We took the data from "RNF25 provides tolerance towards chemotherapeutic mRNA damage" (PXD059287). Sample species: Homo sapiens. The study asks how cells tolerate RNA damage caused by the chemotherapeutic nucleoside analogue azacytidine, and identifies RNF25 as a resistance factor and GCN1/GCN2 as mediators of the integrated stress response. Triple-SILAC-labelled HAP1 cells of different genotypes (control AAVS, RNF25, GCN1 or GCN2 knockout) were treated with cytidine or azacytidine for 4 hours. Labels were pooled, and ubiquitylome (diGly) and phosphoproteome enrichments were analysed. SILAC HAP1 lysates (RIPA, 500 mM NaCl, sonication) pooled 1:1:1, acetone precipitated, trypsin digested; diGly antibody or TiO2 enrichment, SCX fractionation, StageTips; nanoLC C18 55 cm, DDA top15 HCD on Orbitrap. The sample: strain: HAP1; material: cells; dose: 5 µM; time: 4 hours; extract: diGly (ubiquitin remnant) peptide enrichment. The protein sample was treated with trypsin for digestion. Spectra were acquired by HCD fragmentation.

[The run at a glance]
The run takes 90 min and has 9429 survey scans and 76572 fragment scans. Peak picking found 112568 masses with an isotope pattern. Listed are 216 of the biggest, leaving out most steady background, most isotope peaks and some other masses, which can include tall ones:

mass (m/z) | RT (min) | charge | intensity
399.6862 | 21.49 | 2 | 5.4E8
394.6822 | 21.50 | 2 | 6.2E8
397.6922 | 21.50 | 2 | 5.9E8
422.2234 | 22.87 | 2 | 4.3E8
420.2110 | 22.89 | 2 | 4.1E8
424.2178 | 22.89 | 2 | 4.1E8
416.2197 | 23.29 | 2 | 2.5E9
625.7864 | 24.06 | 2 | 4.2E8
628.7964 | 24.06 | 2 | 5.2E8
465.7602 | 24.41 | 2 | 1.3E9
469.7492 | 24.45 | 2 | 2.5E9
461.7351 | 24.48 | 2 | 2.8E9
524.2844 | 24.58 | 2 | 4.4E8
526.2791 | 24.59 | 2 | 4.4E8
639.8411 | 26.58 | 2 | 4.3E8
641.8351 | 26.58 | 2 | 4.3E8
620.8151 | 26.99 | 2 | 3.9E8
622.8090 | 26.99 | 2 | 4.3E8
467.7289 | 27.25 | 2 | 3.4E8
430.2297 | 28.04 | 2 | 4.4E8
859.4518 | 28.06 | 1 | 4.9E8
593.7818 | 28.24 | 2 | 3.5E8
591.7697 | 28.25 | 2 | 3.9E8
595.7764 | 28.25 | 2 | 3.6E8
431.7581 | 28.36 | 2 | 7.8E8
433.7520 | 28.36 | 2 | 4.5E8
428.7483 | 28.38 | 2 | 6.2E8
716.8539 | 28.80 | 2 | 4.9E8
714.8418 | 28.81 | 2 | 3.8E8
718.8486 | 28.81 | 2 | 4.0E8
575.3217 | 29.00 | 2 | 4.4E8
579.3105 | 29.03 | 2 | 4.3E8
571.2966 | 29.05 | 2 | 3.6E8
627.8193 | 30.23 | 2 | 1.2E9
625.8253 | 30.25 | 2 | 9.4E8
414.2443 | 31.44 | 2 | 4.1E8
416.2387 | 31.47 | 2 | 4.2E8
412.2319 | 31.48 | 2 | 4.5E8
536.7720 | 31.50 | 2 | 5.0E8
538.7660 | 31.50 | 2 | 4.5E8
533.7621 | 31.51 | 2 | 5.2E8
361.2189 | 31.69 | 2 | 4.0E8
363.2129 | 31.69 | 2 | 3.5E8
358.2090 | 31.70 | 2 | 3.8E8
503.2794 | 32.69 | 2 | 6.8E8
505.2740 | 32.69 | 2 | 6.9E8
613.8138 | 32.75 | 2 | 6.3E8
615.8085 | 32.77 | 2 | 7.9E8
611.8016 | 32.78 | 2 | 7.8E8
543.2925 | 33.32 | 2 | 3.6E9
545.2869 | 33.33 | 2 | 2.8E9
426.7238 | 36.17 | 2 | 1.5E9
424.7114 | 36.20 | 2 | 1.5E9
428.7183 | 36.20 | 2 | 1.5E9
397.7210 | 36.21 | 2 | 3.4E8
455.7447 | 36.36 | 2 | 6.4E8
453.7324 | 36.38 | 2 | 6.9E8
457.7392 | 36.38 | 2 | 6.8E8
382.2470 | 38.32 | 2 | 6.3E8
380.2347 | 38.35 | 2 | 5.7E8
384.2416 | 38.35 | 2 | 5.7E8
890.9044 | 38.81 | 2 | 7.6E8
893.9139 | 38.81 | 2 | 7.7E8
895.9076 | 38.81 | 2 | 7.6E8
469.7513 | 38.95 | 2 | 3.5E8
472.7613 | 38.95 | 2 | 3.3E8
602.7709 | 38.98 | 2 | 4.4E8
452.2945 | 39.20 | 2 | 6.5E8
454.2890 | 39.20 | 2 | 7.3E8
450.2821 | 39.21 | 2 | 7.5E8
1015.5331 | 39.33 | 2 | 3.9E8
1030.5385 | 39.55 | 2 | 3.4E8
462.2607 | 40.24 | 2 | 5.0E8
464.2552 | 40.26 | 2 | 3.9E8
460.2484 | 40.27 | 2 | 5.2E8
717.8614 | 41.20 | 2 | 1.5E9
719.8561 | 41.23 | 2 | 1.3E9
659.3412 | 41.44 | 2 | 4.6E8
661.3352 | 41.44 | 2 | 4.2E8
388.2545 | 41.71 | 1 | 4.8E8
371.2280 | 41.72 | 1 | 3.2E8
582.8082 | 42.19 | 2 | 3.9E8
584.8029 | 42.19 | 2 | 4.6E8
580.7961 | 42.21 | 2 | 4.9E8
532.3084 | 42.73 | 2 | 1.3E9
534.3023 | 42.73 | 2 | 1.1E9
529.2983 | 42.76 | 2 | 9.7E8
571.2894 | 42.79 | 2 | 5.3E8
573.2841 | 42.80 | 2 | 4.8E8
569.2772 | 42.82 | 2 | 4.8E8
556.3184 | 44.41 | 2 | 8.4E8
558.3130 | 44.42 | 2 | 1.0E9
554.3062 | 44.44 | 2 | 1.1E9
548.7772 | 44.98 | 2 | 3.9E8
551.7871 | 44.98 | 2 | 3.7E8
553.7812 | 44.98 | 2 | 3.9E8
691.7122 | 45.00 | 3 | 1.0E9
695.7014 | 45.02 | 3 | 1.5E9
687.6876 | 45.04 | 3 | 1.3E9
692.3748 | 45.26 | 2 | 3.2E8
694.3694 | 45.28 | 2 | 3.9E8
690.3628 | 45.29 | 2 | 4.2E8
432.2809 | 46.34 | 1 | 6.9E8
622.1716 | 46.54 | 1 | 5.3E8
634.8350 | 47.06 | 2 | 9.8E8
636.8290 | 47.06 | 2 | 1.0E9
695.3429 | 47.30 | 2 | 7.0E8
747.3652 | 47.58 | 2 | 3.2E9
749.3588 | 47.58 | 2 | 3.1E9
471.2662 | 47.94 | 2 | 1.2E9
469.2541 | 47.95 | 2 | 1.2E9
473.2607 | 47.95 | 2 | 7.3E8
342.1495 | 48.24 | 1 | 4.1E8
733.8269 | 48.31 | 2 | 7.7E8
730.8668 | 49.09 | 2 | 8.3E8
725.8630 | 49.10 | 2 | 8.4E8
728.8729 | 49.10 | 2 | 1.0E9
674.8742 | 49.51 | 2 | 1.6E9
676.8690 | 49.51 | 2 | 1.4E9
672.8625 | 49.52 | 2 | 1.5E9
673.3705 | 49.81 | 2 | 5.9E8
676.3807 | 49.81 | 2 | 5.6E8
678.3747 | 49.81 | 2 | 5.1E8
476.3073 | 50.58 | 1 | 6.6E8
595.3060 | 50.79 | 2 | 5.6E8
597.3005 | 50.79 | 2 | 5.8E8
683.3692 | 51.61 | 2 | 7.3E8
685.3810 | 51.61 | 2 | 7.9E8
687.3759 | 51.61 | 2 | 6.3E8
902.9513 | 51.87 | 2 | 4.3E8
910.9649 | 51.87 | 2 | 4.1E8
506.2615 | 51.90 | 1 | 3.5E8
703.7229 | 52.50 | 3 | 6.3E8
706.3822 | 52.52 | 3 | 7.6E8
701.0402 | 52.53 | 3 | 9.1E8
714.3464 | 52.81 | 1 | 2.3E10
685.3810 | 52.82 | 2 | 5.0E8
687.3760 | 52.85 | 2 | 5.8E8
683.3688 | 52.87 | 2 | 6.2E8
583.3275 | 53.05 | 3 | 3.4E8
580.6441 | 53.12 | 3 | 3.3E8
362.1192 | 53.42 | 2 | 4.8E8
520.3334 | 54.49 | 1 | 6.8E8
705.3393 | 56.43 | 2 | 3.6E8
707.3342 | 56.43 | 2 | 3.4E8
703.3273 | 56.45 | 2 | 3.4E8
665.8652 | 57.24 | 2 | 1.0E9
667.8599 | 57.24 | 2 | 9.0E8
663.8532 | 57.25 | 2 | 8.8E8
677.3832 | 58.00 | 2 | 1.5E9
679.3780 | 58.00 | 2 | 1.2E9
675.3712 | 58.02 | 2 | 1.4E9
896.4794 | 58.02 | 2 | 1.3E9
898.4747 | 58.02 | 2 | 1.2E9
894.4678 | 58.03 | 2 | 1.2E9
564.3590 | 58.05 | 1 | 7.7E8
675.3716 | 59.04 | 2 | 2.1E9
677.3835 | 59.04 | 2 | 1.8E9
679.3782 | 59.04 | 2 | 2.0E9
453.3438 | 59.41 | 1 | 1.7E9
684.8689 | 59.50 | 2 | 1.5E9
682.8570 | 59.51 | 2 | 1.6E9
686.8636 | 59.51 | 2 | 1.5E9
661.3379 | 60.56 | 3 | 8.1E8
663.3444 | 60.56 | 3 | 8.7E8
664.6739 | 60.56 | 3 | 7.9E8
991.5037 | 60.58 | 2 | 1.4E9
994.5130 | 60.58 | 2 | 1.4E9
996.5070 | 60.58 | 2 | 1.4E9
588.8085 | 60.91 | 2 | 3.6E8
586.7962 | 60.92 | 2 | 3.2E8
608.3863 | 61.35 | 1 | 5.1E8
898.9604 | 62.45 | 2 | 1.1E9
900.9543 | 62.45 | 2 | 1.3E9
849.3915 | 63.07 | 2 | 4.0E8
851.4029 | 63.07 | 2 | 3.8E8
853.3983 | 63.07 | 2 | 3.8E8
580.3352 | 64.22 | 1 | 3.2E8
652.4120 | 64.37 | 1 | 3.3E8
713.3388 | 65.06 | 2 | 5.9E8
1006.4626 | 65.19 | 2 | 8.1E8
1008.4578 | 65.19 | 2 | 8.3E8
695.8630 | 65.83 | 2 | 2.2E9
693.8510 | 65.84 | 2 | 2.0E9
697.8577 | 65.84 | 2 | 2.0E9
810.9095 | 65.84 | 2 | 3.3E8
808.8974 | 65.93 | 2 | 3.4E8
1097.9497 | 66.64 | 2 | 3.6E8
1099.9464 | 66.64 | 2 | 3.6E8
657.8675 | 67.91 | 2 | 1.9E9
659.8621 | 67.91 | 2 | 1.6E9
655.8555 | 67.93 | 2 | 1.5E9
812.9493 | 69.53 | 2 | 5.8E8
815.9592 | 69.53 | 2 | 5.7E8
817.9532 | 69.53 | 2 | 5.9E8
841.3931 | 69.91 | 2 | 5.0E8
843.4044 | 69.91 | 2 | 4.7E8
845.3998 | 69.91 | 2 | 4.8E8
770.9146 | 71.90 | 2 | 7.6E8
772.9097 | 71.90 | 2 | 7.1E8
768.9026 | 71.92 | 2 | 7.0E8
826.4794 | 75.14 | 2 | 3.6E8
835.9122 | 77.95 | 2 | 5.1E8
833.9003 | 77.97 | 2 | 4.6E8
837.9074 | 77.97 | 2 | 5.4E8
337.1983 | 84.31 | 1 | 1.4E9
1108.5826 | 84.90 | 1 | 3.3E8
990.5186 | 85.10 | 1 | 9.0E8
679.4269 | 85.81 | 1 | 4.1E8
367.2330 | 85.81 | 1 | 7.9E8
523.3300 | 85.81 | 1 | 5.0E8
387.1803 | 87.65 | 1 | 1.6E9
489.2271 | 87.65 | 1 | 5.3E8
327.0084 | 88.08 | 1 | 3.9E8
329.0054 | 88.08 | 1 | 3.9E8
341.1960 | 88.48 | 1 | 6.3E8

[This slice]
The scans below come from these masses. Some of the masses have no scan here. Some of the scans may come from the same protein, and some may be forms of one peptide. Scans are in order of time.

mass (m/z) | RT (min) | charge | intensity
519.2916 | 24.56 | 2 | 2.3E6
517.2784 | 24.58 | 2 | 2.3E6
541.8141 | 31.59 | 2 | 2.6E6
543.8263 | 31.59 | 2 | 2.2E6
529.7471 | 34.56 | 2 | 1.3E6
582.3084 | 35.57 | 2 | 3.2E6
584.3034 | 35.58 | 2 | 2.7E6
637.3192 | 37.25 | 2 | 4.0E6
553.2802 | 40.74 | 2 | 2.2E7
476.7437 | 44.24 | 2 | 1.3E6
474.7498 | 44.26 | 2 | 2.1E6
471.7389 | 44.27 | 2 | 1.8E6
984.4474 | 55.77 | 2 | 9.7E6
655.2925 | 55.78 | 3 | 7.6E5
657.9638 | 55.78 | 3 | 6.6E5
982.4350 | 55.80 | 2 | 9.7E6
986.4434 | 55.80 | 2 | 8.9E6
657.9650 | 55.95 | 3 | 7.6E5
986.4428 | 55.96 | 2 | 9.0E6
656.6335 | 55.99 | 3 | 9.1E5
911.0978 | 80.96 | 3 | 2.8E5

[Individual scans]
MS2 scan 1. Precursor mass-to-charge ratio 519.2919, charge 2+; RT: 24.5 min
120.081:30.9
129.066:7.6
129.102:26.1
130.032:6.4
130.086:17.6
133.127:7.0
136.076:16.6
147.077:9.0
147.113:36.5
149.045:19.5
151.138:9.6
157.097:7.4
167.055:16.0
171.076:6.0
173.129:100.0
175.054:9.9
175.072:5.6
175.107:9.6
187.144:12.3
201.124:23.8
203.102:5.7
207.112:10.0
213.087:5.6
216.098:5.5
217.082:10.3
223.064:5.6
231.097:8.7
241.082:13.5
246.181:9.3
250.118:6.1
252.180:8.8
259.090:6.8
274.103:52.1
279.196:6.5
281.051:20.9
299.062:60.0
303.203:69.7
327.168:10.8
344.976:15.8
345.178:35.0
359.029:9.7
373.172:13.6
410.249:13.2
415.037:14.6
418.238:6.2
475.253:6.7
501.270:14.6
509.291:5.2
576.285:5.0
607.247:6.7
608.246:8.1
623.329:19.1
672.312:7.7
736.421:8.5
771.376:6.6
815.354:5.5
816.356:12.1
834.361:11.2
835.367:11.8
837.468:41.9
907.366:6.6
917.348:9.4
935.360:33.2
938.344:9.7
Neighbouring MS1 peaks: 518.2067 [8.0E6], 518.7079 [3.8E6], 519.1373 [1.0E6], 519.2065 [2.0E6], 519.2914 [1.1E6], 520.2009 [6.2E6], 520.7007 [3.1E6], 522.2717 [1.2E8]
Peak identities: 151.138 -> y1+, 279.196 -> y2+, 509.291 -> y4+, 623.329 -> y5+, 736.421 -> y6+, 837.468 -> y7+, 201.124 -> b2+, 133.127 -> y1-H2O+, 173.129 -> a2+
Candidates:
1) TVTINTEQK(+4) - very likely
From: Myosin light chain kinase, smooth muscle (MYLK, Q15746)

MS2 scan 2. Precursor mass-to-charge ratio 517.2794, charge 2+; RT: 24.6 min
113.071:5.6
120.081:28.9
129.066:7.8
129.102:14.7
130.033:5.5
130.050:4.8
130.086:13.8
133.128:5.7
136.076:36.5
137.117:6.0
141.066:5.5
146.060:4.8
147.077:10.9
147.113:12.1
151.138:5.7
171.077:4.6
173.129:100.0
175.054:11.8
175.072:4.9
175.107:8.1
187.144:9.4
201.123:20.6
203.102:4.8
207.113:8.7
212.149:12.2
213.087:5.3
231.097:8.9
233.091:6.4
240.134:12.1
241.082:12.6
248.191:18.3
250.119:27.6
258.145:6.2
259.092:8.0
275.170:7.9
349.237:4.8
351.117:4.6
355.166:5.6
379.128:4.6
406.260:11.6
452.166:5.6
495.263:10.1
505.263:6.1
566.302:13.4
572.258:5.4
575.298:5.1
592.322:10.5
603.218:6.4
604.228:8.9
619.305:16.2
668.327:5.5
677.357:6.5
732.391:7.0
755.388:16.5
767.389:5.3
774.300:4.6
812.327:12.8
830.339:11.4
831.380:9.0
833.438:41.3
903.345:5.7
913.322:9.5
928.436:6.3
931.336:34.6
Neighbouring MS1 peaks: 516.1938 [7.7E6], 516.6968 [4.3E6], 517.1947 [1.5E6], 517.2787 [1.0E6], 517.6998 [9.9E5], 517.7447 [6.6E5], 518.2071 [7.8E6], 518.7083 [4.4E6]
Against scan 1, this peptide measures about 4.03 Da lighter. Shared peaks include scan 1's b2+. Shifted by that mass: scan 1's y1+ to 147.113, y2+ to 275.170, y4+ to 505.263, y5+ to 619.305, y6+ to 732.391.
Peak identities: 147.113 -> y1+, 275.170 -> y2+, 505.263 -> y4+, 619.305 -> y5+, 732.391 -> y6+, 833.438 -> y7+, 201.123 -> b2+, 129.102 -> y1-H2O+, 130.086 -> y1-NH3+, 258.145 -> y2-NH3+, 173.129 -> a2+
Candidates:
1) TVTINTEQK - near certain
From: Myosin light chain kinase, smooth muscle (MYLK, Q15746)

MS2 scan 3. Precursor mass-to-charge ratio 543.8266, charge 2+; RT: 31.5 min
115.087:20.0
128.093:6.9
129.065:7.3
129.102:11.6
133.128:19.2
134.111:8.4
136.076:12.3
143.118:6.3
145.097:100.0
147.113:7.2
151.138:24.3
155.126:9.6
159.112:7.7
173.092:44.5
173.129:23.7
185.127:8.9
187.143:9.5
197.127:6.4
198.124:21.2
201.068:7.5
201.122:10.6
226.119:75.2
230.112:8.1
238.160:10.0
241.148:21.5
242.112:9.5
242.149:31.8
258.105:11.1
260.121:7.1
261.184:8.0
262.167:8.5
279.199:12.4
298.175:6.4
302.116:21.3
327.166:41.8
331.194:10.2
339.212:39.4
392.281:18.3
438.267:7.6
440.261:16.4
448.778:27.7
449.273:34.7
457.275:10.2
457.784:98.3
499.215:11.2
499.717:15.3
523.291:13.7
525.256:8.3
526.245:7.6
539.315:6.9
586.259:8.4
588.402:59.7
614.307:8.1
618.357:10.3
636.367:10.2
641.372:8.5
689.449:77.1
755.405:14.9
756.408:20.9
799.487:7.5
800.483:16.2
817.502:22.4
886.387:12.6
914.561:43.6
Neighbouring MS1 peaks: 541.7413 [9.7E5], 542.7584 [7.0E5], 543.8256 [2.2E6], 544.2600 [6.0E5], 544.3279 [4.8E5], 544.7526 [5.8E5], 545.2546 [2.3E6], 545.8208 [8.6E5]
Peak identities: 151.138 -> y1+, 279.199 -> y2+, 392.281 -> y3+, 588.402 -> y5+, 689.449 -> y6+, 817.502 -> y7+, 914.561 -> y8+, 457.784 -> y8++, 173.092 -> b2+, 133.128 -> y1-H2O+, 134.111 -> y1-NH3+, 261.184 -> y2-H2O+, 262.167 -> y2-NH3+, 800.483 -> y7-NH3+, 448.778 -> y8-H2O++, 449.273 -> y8-NH3++, 145.097 -> a2+, 242.149 -> a3+, 197.127 -> int PV, 198.124 -> int PQ-CO, 226.119 -> int PQ, 230.112 -> int QT, 298.175 -> int TPV, 327.166 -> int PQT, 523.291 -> int PQTPV
Candidates:
1) TAPQTPVLQK(+4) - near certain
From: Myosin light chain kinase, smooth muscle (MYLK, Q15746)

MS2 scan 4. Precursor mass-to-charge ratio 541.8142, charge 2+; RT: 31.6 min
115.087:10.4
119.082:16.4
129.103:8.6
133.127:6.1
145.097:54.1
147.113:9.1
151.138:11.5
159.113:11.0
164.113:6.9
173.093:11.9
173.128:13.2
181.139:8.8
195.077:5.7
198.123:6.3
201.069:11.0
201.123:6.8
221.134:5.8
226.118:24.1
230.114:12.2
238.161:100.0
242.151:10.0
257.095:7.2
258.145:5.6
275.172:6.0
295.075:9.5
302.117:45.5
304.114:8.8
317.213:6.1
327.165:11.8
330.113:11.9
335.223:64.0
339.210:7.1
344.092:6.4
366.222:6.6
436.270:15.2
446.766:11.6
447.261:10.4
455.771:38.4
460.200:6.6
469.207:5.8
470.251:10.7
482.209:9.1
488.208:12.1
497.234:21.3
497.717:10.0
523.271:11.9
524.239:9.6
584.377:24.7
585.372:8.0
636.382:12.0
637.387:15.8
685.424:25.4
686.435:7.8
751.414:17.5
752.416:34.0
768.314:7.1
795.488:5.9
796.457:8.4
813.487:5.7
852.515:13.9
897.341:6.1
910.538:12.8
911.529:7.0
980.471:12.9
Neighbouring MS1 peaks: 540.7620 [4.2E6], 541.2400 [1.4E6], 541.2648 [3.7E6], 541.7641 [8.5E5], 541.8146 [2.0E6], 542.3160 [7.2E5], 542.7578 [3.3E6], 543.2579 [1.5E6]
Against scan 3, this peptide measures about 4.02 Da lighter. The peaks in common include scan 3's b2+. Shifted by that mass: scan 3's y1+ to 147.113, y2+ to 275.172, y5+ to 584.377, y6+ to 685.424, y7+ to 813.487.
Peak identities: 147.113 -> y1+, 275.172 -> y2+, 584.377 -> y5+, 685.424 -> y6+, 813.487 -> y7+, 910.538 -> y8+, 455.771 -> y8++, 173.093 -> b2+, 129.103 -> y1-H2O+, 258.145 -> y2-NH3+, 796.457 -> y7-NH3+, 446.766 -> y8-H2O++, 447.261 -> y8-NH3++, 145.097 -> a2+, 242.151 -> a3+, 327.165 -> int PQT
Candidates:
1) TAPQTPVLQK - near certain
From: Myosin light chain kinase, smooth muscle (MYLK, Q15746)

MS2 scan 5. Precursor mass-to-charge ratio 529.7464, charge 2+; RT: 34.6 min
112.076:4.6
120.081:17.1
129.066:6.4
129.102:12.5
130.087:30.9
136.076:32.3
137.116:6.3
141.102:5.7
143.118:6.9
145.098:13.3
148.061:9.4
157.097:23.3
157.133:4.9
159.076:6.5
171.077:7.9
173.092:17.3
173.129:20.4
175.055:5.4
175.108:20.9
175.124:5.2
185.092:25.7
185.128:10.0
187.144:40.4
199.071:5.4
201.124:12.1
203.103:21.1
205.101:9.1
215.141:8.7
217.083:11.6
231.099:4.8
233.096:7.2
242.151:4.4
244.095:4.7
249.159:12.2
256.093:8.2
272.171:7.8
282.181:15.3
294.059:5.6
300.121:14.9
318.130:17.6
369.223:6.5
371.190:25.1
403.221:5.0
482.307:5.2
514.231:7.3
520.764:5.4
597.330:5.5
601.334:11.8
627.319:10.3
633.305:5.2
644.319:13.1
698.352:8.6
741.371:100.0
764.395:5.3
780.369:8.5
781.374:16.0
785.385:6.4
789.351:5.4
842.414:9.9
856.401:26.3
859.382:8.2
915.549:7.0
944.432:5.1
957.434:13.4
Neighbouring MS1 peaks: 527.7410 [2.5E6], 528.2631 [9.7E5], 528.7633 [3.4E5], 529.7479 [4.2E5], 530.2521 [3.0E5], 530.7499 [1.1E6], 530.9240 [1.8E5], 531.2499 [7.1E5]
Peak identities: 644.319 -> y4+, 741.371 -> y5+, 371.190 -> y5++, 856.401 -> y6+, 203.103 -> b2+, 318.130 -> b3+, 185.092 -> b2-H2O+, 300.121 -> b3-H2O+, 175.108 -> a2+
Candidates:
1) TTDPC[+125.0477]LQR - very likely
From: Growth hormone-regulated TBC protein 1 (GRTP1, Q5TC63)

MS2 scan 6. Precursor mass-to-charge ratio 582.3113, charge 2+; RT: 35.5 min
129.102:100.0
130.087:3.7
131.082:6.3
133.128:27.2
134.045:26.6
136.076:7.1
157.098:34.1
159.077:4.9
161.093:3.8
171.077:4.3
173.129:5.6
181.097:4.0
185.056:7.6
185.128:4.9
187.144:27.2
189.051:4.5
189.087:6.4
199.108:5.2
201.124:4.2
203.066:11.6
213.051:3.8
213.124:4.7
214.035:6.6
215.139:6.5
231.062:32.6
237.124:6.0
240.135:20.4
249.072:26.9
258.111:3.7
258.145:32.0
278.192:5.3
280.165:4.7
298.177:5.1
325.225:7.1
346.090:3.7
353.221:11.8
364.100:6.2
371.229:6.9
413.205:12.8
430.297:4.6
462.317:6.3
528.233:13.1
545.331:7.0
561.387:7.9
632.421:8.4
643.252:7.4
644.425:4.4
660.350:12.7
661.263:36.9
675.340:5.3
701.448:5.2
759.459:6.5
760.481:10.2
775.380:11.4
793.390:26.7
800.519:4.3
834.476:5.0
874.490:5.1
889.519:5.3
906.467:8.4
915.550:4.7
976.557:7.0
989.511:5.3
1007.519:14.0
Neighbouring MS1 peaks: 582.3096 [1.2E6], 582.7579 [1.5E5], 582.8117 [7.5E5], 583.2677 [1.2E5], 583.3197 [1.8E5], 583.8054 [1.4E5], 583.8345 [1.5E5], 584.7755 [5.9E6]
Peak identities: 134.045 -> y1+, 249.072 -> y2+, 364.100 -> y3+, 661.263 -> y6+, 793.390 -> y7+, 906.467 -> y8+, 1007.519 -> y9+, 157.098 -> b2+, 258.145 -> b3+, 371.229 -> b4+, 701.448 -> b7+, 800.519 -> b8+, 915.550 -> b9+, 231.062 -> y2-H2O+, 346.090 -> y3-H2O+, 643.252 -> y6-H2O+, 775.380 -> y7-H2O+, 989.511 -> y9-H2O+, 240.135 -> b3-H2O+, 353.221 -> b4-H2O+, 129.102 -> a2+, 173.129 -> int VT-CO, 181.097 -> int PT-H2O, 187.144 -> int TI-CO, 199.108 -> int PT, 201.124 -> int VT, 215.139 -> int TI, 280.165 -> int PTV-H2O, 298.177 -> int PTV, 413.205 -> int PTVD, 430.297 -> int K(+4)PTV, 528.233 -> int PTVDD
Candidates:
1) GVTIK(+4)PTVDDD - near certain
From: Eukaryotic translation initiation factor 2 subunit 3 (EIF2S3, P41091) (or a close relative)

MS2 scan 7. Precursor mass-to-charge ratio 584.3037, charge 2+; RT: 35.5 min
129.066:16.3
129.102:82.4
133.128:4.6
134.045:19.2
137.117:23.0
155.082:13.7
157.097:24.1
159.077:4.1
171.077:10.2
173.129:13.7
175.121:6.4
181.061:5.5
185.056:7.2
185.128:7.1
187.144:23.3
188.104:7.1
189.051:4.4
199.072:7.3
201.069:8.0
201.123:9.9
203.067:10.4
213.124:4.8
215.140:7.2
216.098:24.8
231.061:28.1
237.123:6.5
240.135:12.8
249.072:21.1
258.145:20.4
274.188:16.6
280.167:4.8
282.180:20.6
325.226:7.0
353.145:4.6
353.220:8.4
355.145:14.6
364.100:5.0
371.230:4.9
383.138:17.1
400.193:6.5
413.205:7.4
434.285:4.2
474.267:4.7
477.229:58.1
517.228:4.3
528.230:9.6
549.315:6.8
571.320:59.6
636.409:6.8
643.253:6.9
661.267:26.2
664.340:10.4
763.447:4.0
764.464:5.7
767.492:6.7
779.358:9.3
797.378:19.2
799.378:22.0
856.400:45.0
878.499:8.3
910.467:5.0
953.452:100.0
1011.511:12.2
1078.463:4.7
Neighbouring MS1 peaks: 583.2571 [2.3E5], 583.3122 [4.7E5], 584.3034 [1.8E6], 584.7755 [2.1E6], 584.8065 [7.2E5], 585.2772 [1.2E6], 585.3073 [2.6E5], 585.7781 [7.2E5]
Compared with scan 6, the neutral mass is about 3.98 Da heavier. Recurring here: that scan's b2+, b3+, b4+, y1+, y2+, y3+ and y6+. Moved by the same mass: that scan's y7+ to 797.378, y8+ to 910.467, y9+ to 1011.511.
Peak identities: 134.045 -> y1+, 249.072 -> y2+, 364.100 -> y3+, 661.267 -> y6+, 797.378 -> y7+, 910.467 -> y8+, 1011.511 -> y9+, 157.097 -> b2+, 258.145 -> b3+, 371.230 -> b4+, 353.220 -> b7++, 231.061 -> y2-H2O+, 643.253 -> y6-H2O+, 779.358 -> y7-H2O+, 240.135 -> b3-H2O+, 129.102 -> a2+, 413.205 -> int PTVD, 434.285 -> int K(+8)PTV, 528.230 -> int PTVDD
Candidates:
1) GVTIK(+8)PTVDDD - near certain
From: Eukaryotic translation initiation factor 2 subunit 3 (EIF2S3, P41091) (or a close relative)

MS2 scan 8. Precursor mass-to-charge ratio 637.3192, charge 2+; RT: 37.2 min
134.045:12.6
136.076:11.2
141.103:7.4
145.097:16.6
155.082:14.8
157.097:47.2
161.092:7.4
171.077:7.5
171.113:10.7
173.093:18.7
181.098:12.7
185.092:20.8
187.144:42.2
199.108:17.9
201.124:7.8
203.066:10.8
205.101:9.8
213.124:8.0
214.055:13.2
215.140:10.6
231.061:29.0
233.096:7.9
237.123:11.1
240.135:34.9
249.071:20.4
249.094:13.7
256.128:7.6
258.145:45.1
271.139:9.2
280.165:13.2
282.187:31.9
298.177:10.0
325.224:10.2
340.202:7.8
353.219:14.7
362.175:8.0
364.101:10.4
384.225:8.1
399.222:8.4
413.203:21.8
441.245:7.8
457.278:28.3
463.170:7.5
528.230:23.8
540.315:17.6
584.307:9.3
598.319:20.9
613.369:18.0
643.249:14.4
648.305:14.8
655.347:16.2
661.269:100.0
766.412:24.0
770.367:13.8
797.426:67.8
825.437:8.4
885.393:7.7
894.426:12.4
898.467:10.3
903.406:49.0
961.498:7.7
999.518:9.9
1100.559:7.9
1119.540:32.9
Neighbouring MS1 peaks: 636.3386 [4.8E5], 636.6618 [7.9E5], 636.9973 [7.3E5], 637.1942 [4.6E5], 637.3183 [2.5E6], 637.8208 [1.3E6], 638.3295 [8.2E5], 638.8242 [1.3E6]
Against scan 7, this peptide measures about 106.03 Da heavier. Recurring here: that scan's b2+, b3+, y1+, y2+, y3+ and y6+. Shifted by that mass: that scan's y7+ to 903.406.
Peak identities: 134.045 -> y1+, 249.071 -> y2+, 364.101 -> y3+, 463.170 -> y4+, 661.269 -> y6+, 903.406 -> y7+, 157.097 -> b2+, 258.145 -> b3+, 613.369 -> b5+, 231.061 -> y2-H2O+, 885.393 -> y7-H2O+, 240.135 -> b3-H2O+, 353.219 -> b4-H2O+, 280.165 -> int PTV-H2O, 298.177 -> int PTV, 413.203 -> int PTVD, 441.245 -> int K(gg)PT, 457.278 -> int TIK(gg), 528.230 -> int PTVDD, 540.315 -> int K(gg)PTV
Candidates:
1) GVTIK(gg)PTVDDD - near certain
From: Eukaryotic translation initiation factor 2 subunit 3 (EIF2S3, P41091) (or a close relative)

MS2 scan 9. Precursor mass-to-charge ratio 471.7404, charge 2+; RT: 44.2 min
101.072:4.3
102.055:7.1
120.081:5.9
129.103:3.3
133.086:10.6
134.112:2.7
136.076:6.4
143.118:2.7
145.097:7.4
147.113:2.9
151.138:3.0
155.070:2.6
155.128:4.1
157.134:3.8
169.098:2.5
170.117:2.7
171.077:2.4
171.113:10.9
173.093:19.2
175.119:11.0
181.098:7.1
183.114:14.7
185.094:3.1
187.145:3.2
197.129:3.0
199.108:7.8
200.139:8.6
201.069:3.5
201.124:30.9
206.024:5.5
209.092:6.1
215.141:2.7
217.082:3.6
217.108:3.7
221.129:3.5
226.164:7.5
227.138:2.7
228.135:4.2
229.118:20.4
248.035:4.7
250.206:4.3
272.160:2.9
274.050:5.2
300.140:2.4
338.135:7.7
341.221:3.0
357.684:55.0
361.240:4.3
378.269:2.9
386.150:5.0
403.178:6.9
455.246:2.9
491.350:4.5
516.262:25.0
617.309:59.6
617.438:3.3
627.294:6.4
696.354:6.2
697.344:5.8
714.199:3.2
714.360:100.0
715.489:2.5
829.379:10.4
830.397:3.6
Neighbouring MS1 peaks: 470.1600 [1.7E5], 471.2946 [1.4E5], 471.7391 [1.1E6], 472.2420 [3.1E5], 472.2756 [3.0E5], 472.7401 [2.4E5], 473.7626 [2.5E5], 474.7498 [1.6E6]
Peak identities: 175.119 -> y1+, 403.178 -> y2+, 516.262 -> y3+, 617.309 -> y4+, 714.360 -> y5+, 357.684 -> y5++, 229.118 -> b2+, 386.150 -> y2-NH3+, 696.354 -> y5-H2O+, 201.124 -> a2+, 171.113 -> int PT-CO, 181.098 -> int PT-H2O, 187.145 -> int TL-CO, 197.129 -> int TL-H2O, 199.108 -> int PT, 215.141 -> int TL
Candidates:
1) IDPTLC[+125.0477]R - very likely
From: Eukaryotic translation initiation factor 2 subunit 3 (EIF2S3, P41091) (or a close relative)

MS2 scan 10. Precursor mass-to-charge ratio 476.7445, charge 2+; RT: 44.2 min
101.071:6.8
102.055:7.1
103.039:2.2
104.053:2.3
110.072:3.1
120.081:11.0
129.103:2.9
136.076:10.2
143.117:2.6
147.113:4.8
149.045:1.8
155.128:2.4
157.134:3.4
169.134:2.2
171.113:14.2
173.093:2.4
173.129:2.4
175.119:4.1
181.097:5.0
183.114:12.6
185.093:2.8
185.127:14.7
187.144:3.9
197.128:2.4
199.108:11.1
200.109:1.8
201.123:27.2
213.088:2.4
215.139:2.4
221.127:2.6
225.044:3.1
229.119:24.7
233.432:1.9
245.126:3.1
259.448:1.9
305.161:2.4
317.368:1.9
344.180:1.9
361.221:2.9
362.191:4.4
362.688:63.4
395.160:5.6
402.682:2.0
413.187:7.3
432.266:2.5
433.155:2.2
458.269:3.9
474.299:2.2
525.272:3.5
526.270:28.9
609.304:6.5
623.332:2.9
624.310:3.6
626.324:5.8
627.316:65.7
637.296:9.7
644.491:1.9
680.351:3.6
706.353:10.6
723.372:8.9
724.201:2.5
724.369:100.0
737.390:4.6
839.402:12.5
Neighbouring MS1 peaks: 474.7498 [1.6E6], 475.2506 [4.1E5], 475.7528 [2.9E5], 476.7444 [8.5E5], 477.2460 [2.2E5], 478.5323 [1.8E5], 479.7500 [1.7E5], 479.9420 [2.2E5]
Against scan 9, this peptide measures about 10.01 Da heavier. Recurring here: scan 9's b2+. Shifted by that mass: that scan's y1+ to 185.127, y2+ to 413.187, y3+ to 526.270, y4+ to 627.316, y5+ to 724.369.
Peak identities: 185.127 -> y1+, 413.187 -> y2+, 526.270 -> y3+, 627.316 -> y4+, 724.369 -> y5+, 362.688 -> y5++, 839.402 -> y6+, 229.119 -> b2+, 609.304 -> y4-H2O+, 706.353 -> y5-H2O+, 201.123 -> a2+, 171.113 -> int PT-CO, 181.097 -> int PT-H2O, 185.093 -> int DP-CO, 187.144 -> int TL-CO, 197.128 -> int TL-H2O, 199.108 -> int PT, 213.088 -> int DP, 215.139 -> int TL, 200.109 -> int PT 13C
Candidates:
1) IDPTLC[+125.0477]R[+10.0083] - very likely
From: Eukaryotic translation initiation factor 2 subunit 3 (EIF2S3, P41091) (or a close relative)

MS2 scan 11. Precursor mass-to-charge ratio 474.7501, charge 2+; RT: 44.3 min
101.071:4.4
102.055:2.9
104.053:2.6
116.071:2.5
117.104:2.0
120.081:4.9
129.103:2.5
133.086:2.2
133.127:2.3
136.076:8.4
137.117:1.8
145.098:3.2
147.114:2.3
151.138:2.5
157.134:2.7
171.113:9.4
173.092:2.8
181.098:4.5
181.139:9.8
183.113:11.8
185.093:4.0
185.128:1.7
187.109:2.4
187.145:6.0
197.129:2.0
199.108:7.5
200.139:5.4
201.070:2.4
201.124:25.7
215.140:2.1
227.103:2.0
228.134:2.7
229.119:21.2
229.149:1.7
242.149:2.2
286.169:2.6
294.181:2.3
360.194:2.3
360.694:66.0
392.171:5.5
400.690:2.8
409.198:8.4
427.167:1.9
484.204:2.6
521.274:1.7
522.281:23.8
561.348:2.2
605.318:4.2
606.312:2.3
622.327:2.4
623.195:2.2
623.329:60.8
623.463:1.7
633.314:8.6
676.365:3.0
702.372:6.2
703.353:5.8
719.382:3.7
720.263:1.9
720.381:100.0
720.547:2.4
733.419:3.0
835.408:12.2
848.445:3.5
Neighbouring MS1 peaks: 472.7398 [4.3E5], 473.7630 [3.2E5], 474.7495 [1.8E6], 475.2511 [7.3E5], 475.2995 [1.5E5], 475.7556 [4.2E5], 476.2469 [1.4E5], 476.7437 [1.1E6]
Relative to scan 9, this peptide measures about 6.02 Da heavier. The peaks in common include that scan's b2+. Moved by the same mass: scan 9's y1+ to 181.139, y2+ to 409.198, y3+ to 522.281, y4+ to 623.329, y5+ to 720.381.
Peak identities: 181.139 -> y1+, 409.198 -> y2+, 522.281 -> y3+, 623.329 -> y4+, 720.381 -> y5+, 360.694 -> y5++, 835.408 -> y6+, 229.119 -> b2+, 392.171 -> y2-NH3+, 605.318 -> y4-H2O+, 702.372 -> y5-H2O+, 703.353 -> y5-NH3+, 201.124 -> a2+, 171.113 -> int PT-CO, 181.098 -> int PT-H2O, 187.145 -> int TL-CO, 197.129 -> int TL-H2O, 199.108 -> int PT, 215.140 -> int TL
Candidates:
1) IDPTLC[+125.0477]R[+6.0201] - very likely
From: Eukaryotic translation initiation factor 2 subunit 3 (EIF2S3, P41091) (or a close relative)

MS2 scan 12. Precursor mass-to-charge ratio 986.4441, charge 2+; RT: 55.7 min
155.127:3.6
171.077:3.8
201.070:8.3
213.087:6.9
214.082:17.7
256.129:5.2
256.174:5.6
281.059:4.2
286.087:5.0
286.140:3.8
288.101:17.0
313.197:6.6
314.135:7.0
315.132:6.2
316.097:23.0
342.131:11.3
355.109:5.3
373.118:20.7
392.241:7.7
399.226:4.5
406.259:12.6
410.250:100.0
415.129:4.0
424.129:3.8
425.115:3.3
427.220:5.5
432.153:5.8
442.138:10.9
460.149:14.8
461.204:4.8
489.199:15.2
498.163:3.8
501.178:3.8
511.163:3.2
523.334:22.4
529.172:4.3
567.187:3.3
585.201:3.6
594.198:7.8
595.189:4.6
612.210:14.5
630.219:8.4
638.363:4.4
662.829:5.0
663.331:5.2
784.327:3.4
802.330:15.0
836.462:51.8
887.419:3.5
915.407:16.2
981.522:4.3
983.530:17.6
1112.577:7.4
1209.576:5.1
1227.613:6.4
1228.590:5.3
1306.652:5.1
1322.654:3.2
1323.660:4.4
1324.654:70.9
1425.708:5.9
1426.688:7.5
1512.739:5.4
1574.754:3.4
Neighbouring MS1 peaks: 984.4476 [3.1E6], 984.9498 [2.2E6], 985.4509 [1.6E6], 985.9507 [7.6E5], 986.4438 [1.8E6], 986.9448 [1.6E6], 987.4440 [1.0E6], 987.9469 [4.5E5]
Peak identities: 155.127 -> y1+, 256.174 -> y2+, 313.197 -> y3+, 410.250 -> y4+, 523.334 -> y5+, 638.363 -> y6+, 836.462 -> y8+, 983.530 -> y9+, 1112.577 -> y10+, 1324.654 -> y12+, 662.829 -> y12++, 1425.708 -> y13+, 1512.739 -> y14+, 316.097 -> b2+, 373.118 -> b3+, 460.149 -> b4+, 392.241 -> y4-H2O+, 1306.652 -> y12-H2O+, 355.109 -> b3-H2O+, 442.138 -> b4-H2O+, 529.172 -> b5-H2O+, 630.219 -> b6-H2O+, 288.101 -> a2+, 432.153 -> a4+, 213.087 -> int PD, 256.129 -> int PGT, 286.087 -> int C[+125.0477]G, 286.140 -> int STP, 314.135 -> int TPD, 342.131 -> int PDE, 427.220 -> int PTDI, 461.204 -> int FPTD, 489.199 -> int PDEF, 663.331 -> y12++ 13C
Candidates:
1) SC[+125.0477]GSSTPDEFPTDIPGTK[+8.0142] - very likely
From: Eukaryotic translation initiation factor 2 subunit 3 (EIF2S3, P41091)

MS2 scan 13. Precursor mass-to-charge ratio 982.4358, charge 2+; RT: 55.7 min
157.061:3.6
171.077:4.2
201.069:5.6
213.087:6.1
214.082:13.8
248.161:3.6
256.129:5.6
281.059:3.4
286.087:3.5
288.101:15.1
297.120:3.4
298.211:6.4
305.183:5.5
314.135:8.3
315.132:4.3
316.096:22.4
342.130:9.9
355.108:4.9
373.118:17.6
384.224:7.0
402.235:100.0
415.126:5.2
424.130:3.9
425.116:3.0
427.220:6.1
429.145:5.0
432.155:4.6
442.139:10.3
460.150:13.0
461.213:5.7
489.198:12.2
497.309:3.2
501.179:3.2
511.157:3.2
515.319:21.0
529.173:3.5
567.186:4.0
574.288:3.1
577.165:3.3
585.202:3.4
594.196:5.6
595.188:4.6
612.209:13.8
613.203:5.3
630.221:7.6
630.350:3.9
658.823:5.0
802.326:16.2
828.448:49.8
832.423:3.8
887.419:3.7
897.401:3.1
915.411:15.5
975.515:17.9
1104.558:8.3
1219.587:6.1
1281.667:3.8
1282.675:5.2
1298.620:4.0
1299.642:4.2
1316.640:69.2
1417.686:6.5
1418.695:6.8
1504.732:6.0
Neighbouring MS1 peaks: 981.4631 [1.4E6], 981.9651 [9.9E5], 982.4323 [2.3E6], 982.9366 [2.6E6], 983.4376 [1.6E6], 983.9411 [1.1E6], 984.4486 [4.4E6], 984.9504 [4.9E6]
Compared with scan 12, this peptide measures about 8.02 Da lighter. The peaks in common include scan 12's b2+, b3+ and b4+. Moved by the same mass: scan 12's y2+ to 248.161, y3+ to 305.183, y4+ to 402.235, y5+ to 515.319, y6+ to 630.350.
Peak identities: 248.161 -> y2+, 305.183 -> y3+, 402.235 -> y4+, 515.319 -> y5+, 630.350 -> y6+, 828.448 -> y8+, 975.515 -> y9+, 1104.558 -> y10+, 1219.587 -> y11+, 1316.640 -> y12+, 658.823 -> y12++, 1417.686 -> y13+, 1504.732 -> y14+, 316.096 -> b2+, 373.118 -> b3+, 460.150 -> b4+, 384.224 -> y4-H2O+, 497.309 -> y5-H2O+, 1298.620 -> y12-H2O+, 355.108 -> b3-H2O+, 442.139 -> b4-H2O+, 529.173 -> b5-H2O+, 630.221 -> b6-H2O+, 288.101 -> a2+, 432.155 -> a4+, 213.087 -> int PD, 256.129 -> int PGT, 286.087 -> int C[+125.0477]G, 314.135 -> int TPD, 342.130 -> int PDE, 427.220 -> int PTDI, 489.198 -> int PDEF, 1418.695 -> y13+ 13C
Candidates:
1) SC[+125.0477]GSSTPDEFPTDIPGTK - very likely
From: Eukaryotic translation initiation factor 2 subunit 3 (EIF2S3, P41091)

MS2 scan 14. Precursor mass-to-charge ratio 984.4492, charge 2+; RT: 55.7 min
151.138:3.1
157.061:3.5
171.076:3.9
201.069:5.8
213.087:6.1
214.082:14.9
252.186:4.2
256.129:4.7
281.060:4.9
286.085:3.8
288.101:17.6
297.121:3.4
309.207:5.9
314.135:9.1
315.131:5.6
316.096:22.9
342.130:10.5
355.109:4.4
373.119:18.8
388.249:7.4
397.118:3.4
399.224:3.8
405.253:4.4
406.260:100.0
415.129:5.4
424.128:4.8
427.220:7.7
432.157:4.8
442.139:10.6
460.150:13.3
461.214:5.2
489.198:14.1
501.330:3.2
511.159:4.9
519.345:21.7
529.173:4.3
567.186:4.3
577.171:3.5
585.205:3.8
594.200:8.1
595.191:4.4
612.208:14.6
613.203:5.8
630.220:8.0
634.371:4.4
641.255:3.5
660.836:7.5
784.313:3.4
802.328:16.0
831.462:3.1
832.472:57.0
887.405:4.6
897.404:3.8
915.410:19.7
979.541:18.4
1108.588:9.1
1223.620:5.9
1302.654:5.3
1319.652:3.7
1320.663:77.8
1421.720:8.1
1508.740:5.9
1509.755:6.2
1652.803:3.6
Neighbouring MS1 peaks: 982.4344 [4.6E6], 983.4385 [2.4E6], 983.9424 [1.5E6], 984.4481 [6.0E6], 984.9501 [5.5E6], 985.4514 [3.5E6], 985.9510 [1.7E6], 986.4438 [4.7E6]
Relative to scan 13, the neutral mass is about 4.03 Da heavier. Shared peaks include that scan's b2+, b3+ and b4+. Shifted by that mass: that scan's y2+ to 252.186, y3+ to 309.207, y4+ to 406.260, y5+ to 519.345, y6+ to 634.371.
Peak identities: 151.138 -> y1+, 252.186 -> y2+, 309.207 -> y3+, 406.260 -> y4+, 519.345 -> y5+, 634.371 -> y6+, 832.472 -> y8+, 979.541 -> y9+, 1108.588 -> y10+, 1223.620 -> y11+, 1320.663 -> y12+, 660.836 -> y12++, 1421.720 -> y13+, 1508.740 -> y14+, 1652.803 -> y16+, 316.096 -> b2+, 373.119 -> b3+, 460.150 -> b4+, 388.249 -> y4-H2O+, 501.330 -> y5-H2O+, 1302.654 -> y12-H2O+, 355.109 -> b3-H2O+, 442.139 -> b4-H2O+, 529.173 -> b5-H2O+, 630.220 -> b6-H2O+, 288.101 -> a2+, 432.157 -> a4+, 213.087 -> int PD, 256.129 -> int PGT, 286.085 -> int C[+125.0477]G, 314.135 -> int TPD, 342.130 -> int PDE, 427.220 -> int PTDI, 489.198 -> int PDEF, 1509.755 -> y14+ 13C
Candidates:
1) SC[+125.0477]GSSTPDEFPTDIPGTK[+4.0251] - very likely
From: Eukaryotic translation initiation factor 2 subunit 3 (EIF2S3, P41091)

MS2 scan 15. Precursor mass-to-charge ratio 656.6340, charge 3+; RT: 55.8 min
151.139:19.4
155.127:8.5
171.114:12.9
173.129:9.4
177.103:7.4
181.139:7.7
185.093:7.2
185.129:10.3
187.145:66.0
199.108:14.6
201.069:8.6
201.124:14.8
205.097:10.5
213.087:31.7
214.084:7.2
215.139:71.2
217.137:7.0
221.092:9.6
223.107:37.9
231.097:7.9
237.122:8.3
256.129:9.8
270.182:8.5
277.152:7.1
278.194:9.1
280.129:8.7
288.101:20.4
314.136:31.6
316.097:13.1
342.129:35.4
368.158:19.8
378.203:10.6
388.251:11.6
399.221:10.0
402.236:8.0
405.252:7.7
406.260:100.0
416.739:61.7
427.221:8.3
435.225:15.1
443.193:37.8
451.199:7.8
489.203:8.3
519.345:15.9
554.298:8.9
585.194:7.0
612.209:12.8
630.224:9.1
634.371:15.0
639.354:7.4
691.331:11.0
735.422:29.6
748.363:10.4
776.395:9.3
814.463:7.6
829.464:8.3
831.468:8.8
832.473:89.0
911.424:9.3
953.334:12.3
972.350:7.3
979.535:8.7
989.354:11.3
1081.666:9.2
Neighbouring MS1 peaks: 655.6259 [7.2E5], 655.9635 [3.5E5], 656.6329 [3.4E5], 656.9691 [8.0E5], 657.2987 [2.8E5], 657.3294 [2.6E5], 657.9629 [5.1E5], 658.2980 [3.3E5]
Same neutral mass as scan 14, at another charge and at about the same time. The peaks in common include scan 14's b2+, y1+, y4+, y5+, y6+, y8+ and y9+.
Peak identities: 151.139 -> y1+, 406.260 -> y4+, 519.345 -> y5+, 634.371 -> y6+, 735.422 -> y7+, 832.473 -> y8+, 416.739 -> y8++, 979.535 -> y9+, 316.097 -> b2+, 989.354 -> b9+, 388.251 -> y4-H2O+, 814.463 -> y8-H2O+, 630.224 -> b6-H2O+, 288.101 -> a2+, 256.129 -> int PGT, 314.136 -> int TPD, 342.129 -> int PDE, 427.221 -> int PTDI, 489.203 -> int PDEF
Candidates:
1) SC[+125.0477]GSSTPDEFPTDIPGTK[+4.0251] - very likely
From: Eukaryotic translation initiation factor 2 subunit 3 (EIF2S3, P41091)

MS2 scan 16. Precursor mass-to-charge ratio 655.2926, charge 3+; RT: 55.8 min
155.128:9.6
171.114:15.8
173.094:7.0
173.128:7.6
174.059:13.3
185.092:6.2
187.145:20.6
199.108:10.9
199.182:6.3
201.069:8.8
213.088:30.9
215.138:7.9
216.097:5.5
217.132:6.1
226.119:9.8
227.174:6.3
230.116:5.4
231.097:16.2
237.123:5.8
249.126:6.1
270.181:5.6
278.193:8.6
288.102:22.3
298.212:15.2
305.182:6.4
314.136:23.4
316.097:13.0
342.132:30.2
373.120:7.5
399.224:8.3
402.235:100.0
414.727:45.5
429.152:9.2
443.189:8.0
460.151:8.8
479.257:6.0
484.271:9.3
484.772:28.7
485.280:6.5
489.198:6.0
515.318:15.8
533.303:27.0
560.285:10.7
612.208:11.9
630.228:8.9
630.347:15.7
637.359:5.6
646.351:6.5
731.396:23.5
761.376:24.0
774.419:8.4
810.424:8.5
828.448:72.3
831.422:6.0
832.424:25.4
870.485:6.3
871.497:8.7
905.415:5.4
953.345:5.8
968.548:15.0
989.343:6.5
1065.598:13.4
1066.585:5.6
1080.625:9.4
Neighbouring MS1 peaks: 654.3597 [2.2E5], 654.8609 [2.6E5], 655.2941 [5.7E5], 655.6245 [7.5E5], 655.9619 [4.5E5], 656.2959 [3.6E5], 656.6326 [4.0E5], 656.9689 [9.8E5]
The same neutral mass as scan 13, in a different charge state and at about the same time. Shared peaks include scan 13's b2+, b3+, b4+, y3+, y4+, y5+, y6+ and y8+.
Peak identities: 305.182 -> y3+, 402.235 -> y4+, 515.318 -> y5+, 630.347 -> y6+, 731.396 -> y7+, 828.448 -> y8+, 414.727 -> y8++, 316.097 -> b2+, 373.120 -> b3+, 460.151 -> b4+, 479.257 -> y9-H2O++, 288.102 -> a2+, 314.136 -> int TPD, 342.132 -> int PDE, 489.198 -> int PDEF
Candidates:
1) SC[+125.0477]GSSTPDEFPTDIPGTK - very likely
From: Eukaryotic translation initiation factor 2 subunit 3 (EIF2S3, P41091)

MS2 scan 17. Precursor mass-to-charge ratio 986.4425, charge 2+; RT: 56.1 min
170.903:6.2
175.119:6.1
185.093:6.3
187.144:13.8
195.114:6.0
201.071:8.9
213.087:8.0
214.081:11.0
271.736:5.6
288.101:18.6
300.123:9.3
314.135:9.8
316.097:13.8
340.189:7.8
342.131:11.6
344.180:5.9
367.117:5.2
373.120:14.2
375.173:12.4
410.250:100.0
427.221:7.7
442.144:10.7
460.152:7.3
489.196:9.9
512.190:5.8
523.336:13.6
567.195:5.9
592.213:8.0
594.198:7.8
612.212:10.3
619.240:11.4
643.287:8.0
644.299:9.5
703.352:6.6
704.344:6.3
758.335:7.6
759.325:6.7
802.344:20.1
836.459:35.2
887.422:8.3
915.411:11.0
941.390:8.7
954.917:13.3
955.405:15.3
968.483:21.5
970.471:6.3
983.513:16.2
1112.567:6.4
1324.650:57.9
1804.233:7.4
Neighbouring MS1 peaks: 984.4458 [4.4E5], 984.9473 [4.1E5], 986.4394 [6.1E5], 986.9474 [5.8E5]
The same precursor as scan 12 and at about the same time. Recurring here: that scan's b2+, b3+, b4+, y4+, y5+, y8+, y10+ and y12+.
Peak identities: 410.250 -> y4+, 523.336 -> y5+, 836.459 -> y8+, 1112.567 -> y10+, 1324.650 -> y12+, 316.097 -> b2+, 373.120 -> b3+, 460.152 -> b4+, 704.344 -> y13-H2O++, 442.144 -> b4-H2O+, 288.101 -> a2+, 185.093 -> int PD-CO, 213.087 -> int PD, 314.135 -> int TPD, 342.131 -> int PDE, 427.221 -> int PTDI, 489.196 -> int PDEF
Candidates:
1) SC[+125.0477]GSSTPDEFPTDIPGTK[+8.0142] - very likely
From: Eukaryotic translation initiation factor 2 subunit 3 (EIF2S3, P41091)

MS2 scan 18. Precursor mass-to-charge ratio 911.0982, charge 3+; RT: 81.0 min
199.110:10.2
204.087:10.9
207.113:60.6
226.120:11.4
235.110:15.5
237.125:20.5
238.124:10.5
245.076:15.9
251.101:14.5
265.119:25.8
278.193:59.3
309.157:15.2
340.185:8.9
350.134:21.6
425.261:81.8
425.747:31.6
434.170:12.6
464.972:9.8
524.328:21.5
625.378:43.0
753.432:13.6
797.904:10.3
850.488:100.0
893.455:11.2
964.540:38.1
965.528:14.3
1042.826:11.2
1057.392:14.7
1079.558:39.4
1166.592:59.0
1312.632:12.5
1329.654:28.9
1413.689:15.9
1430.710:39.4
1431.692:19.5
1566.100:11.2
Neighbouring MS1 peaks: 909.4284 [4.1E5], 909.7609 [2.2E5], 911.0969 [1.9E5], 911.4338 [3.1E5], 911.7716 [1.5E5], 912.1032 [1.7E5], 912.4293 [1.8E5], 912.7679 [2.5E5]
Peak identities: 278.193 -> y2+, 425.261 -> y3+, 524.328 -> y4+, 625.378 -> y5+, 753.432 -> y6+, 850.488 -> y7+, 425.747 -> y7++, 964.540 -> y8+, 1079.558 -> y9+, 1166.592 -> y10+, 1329.654 -> y11+, 1430.710 -> y12+, 235.110 -> b2+, 350.134 -> b3+, 1312.632 -> y11-NH3+, 1413.689 -> y12-NH3+, 1057.392 -> b9-H2O+, 207.113 -> a2+, 226.120 -> int PQ, 237.125 -> int TY-CO, 245.076 -> int DE, 251.101 -> int YS, 265.119 -> int TY, 434.170 -> int NGFD
Candidates:
1) SFDENGFDYLLTYSDNPQTVFPR(+6) - near certain
From: StAR-related lipid transfer protein 7, mitochondrial (STARD7, Q9NQZ5)

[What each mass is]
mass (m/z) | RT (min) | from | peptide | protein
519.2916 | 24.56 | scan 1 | TVTINTEQK(+4) | MYLK
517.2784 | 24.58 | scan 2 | TVTINTEQK | MYLK
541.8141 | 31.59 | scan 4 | TAPQTPVLQK | MYLK
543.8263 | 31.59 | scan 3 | TAPQTPVLQK(+4) | MYLK
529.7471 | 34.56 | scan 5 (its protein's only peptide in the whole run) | TTDPC[+125.0477]LQR | GRTP1 (rests on one peptide)
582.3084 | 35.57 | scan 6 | GVTIK(+4)PTVDDD | EIF2S3 (or a close relative)
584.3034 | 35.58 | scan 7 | GVTIK(+8)PTVDDD | EIF2S3 (or a close relative)
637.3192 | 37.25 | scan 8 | GVTIK(gg)PTVDDD | EIF2S3 (or a close relative)
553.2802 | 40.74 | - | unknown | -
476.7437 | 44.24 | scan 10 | IDPTLC[+125.0477]R[+10.0083] | EIF2S3 (or a close relative)
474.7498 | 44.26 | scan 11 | IDPTLC[+125.0477]R[+6.0201] | EIF2S3 (or a close relative)
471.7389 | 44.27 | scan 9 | IDPTLC[+125.0477]R | EIF2S3 (or a close relative)
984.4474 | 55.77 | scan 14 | SC[+125.0477]GSSTPDEFPTDIPGTK[+4.0251] | EIF2S3
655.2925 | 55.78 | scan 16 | SC[+125.0477]GSSTPDEFPTDIPGTK | EIF2S3
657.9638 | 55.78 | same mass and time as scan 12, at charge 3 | SC[+125.0477]GSSTPDEFPTDIPGTK[+8.0142] | EIF2S3
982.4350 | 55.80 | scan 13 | SC[+125.0477]GSSTPDEFPTDIPGTK | EIF2S3
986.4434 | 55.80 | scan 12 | SC[+125.0477]GSSTPDEFPTDIPGTK[+8.0142] | EIF2S3
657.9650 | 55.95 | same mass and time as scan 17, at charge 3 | SC[+125.0477]GSSTPDEFPTDIPGTK[+8.0142] | EIF2S3
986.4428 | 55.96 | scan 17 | SC[+125.0477]GSSTPDEFPTDIPGTK[+8.0142] | EIF2S3
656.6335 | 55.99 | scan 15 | SC[+125.0477]GSSTPDEFPTDIPGTK[+4.0251] | EIF2S3
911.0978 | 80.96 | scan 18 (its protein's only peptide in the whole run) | SFDENGFDYLLTYSDNPQTVFPR(+6) | STARD7 (rests on one peptide)

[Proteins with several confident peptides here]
- Scans 1, 2, 3 and 4: 2 peptides of Myosin light chain kinase, smooth muscle (MYLK, Q15746). These scans cover residues 331-340 and 1451-1459 of its 1914 residues.
- Scans 6, 7, 8, 9, 10, 11, 12, 13, 14, 15, 16 and 17: 3 peptides of Eukaryotic translation initiation factor 2 subunit 3 (EIF2S3, P41091). These scans cover residues 104-121, 343-349 and 462-472 of its 472 residues. 2 of the peptides could also come from a close relative.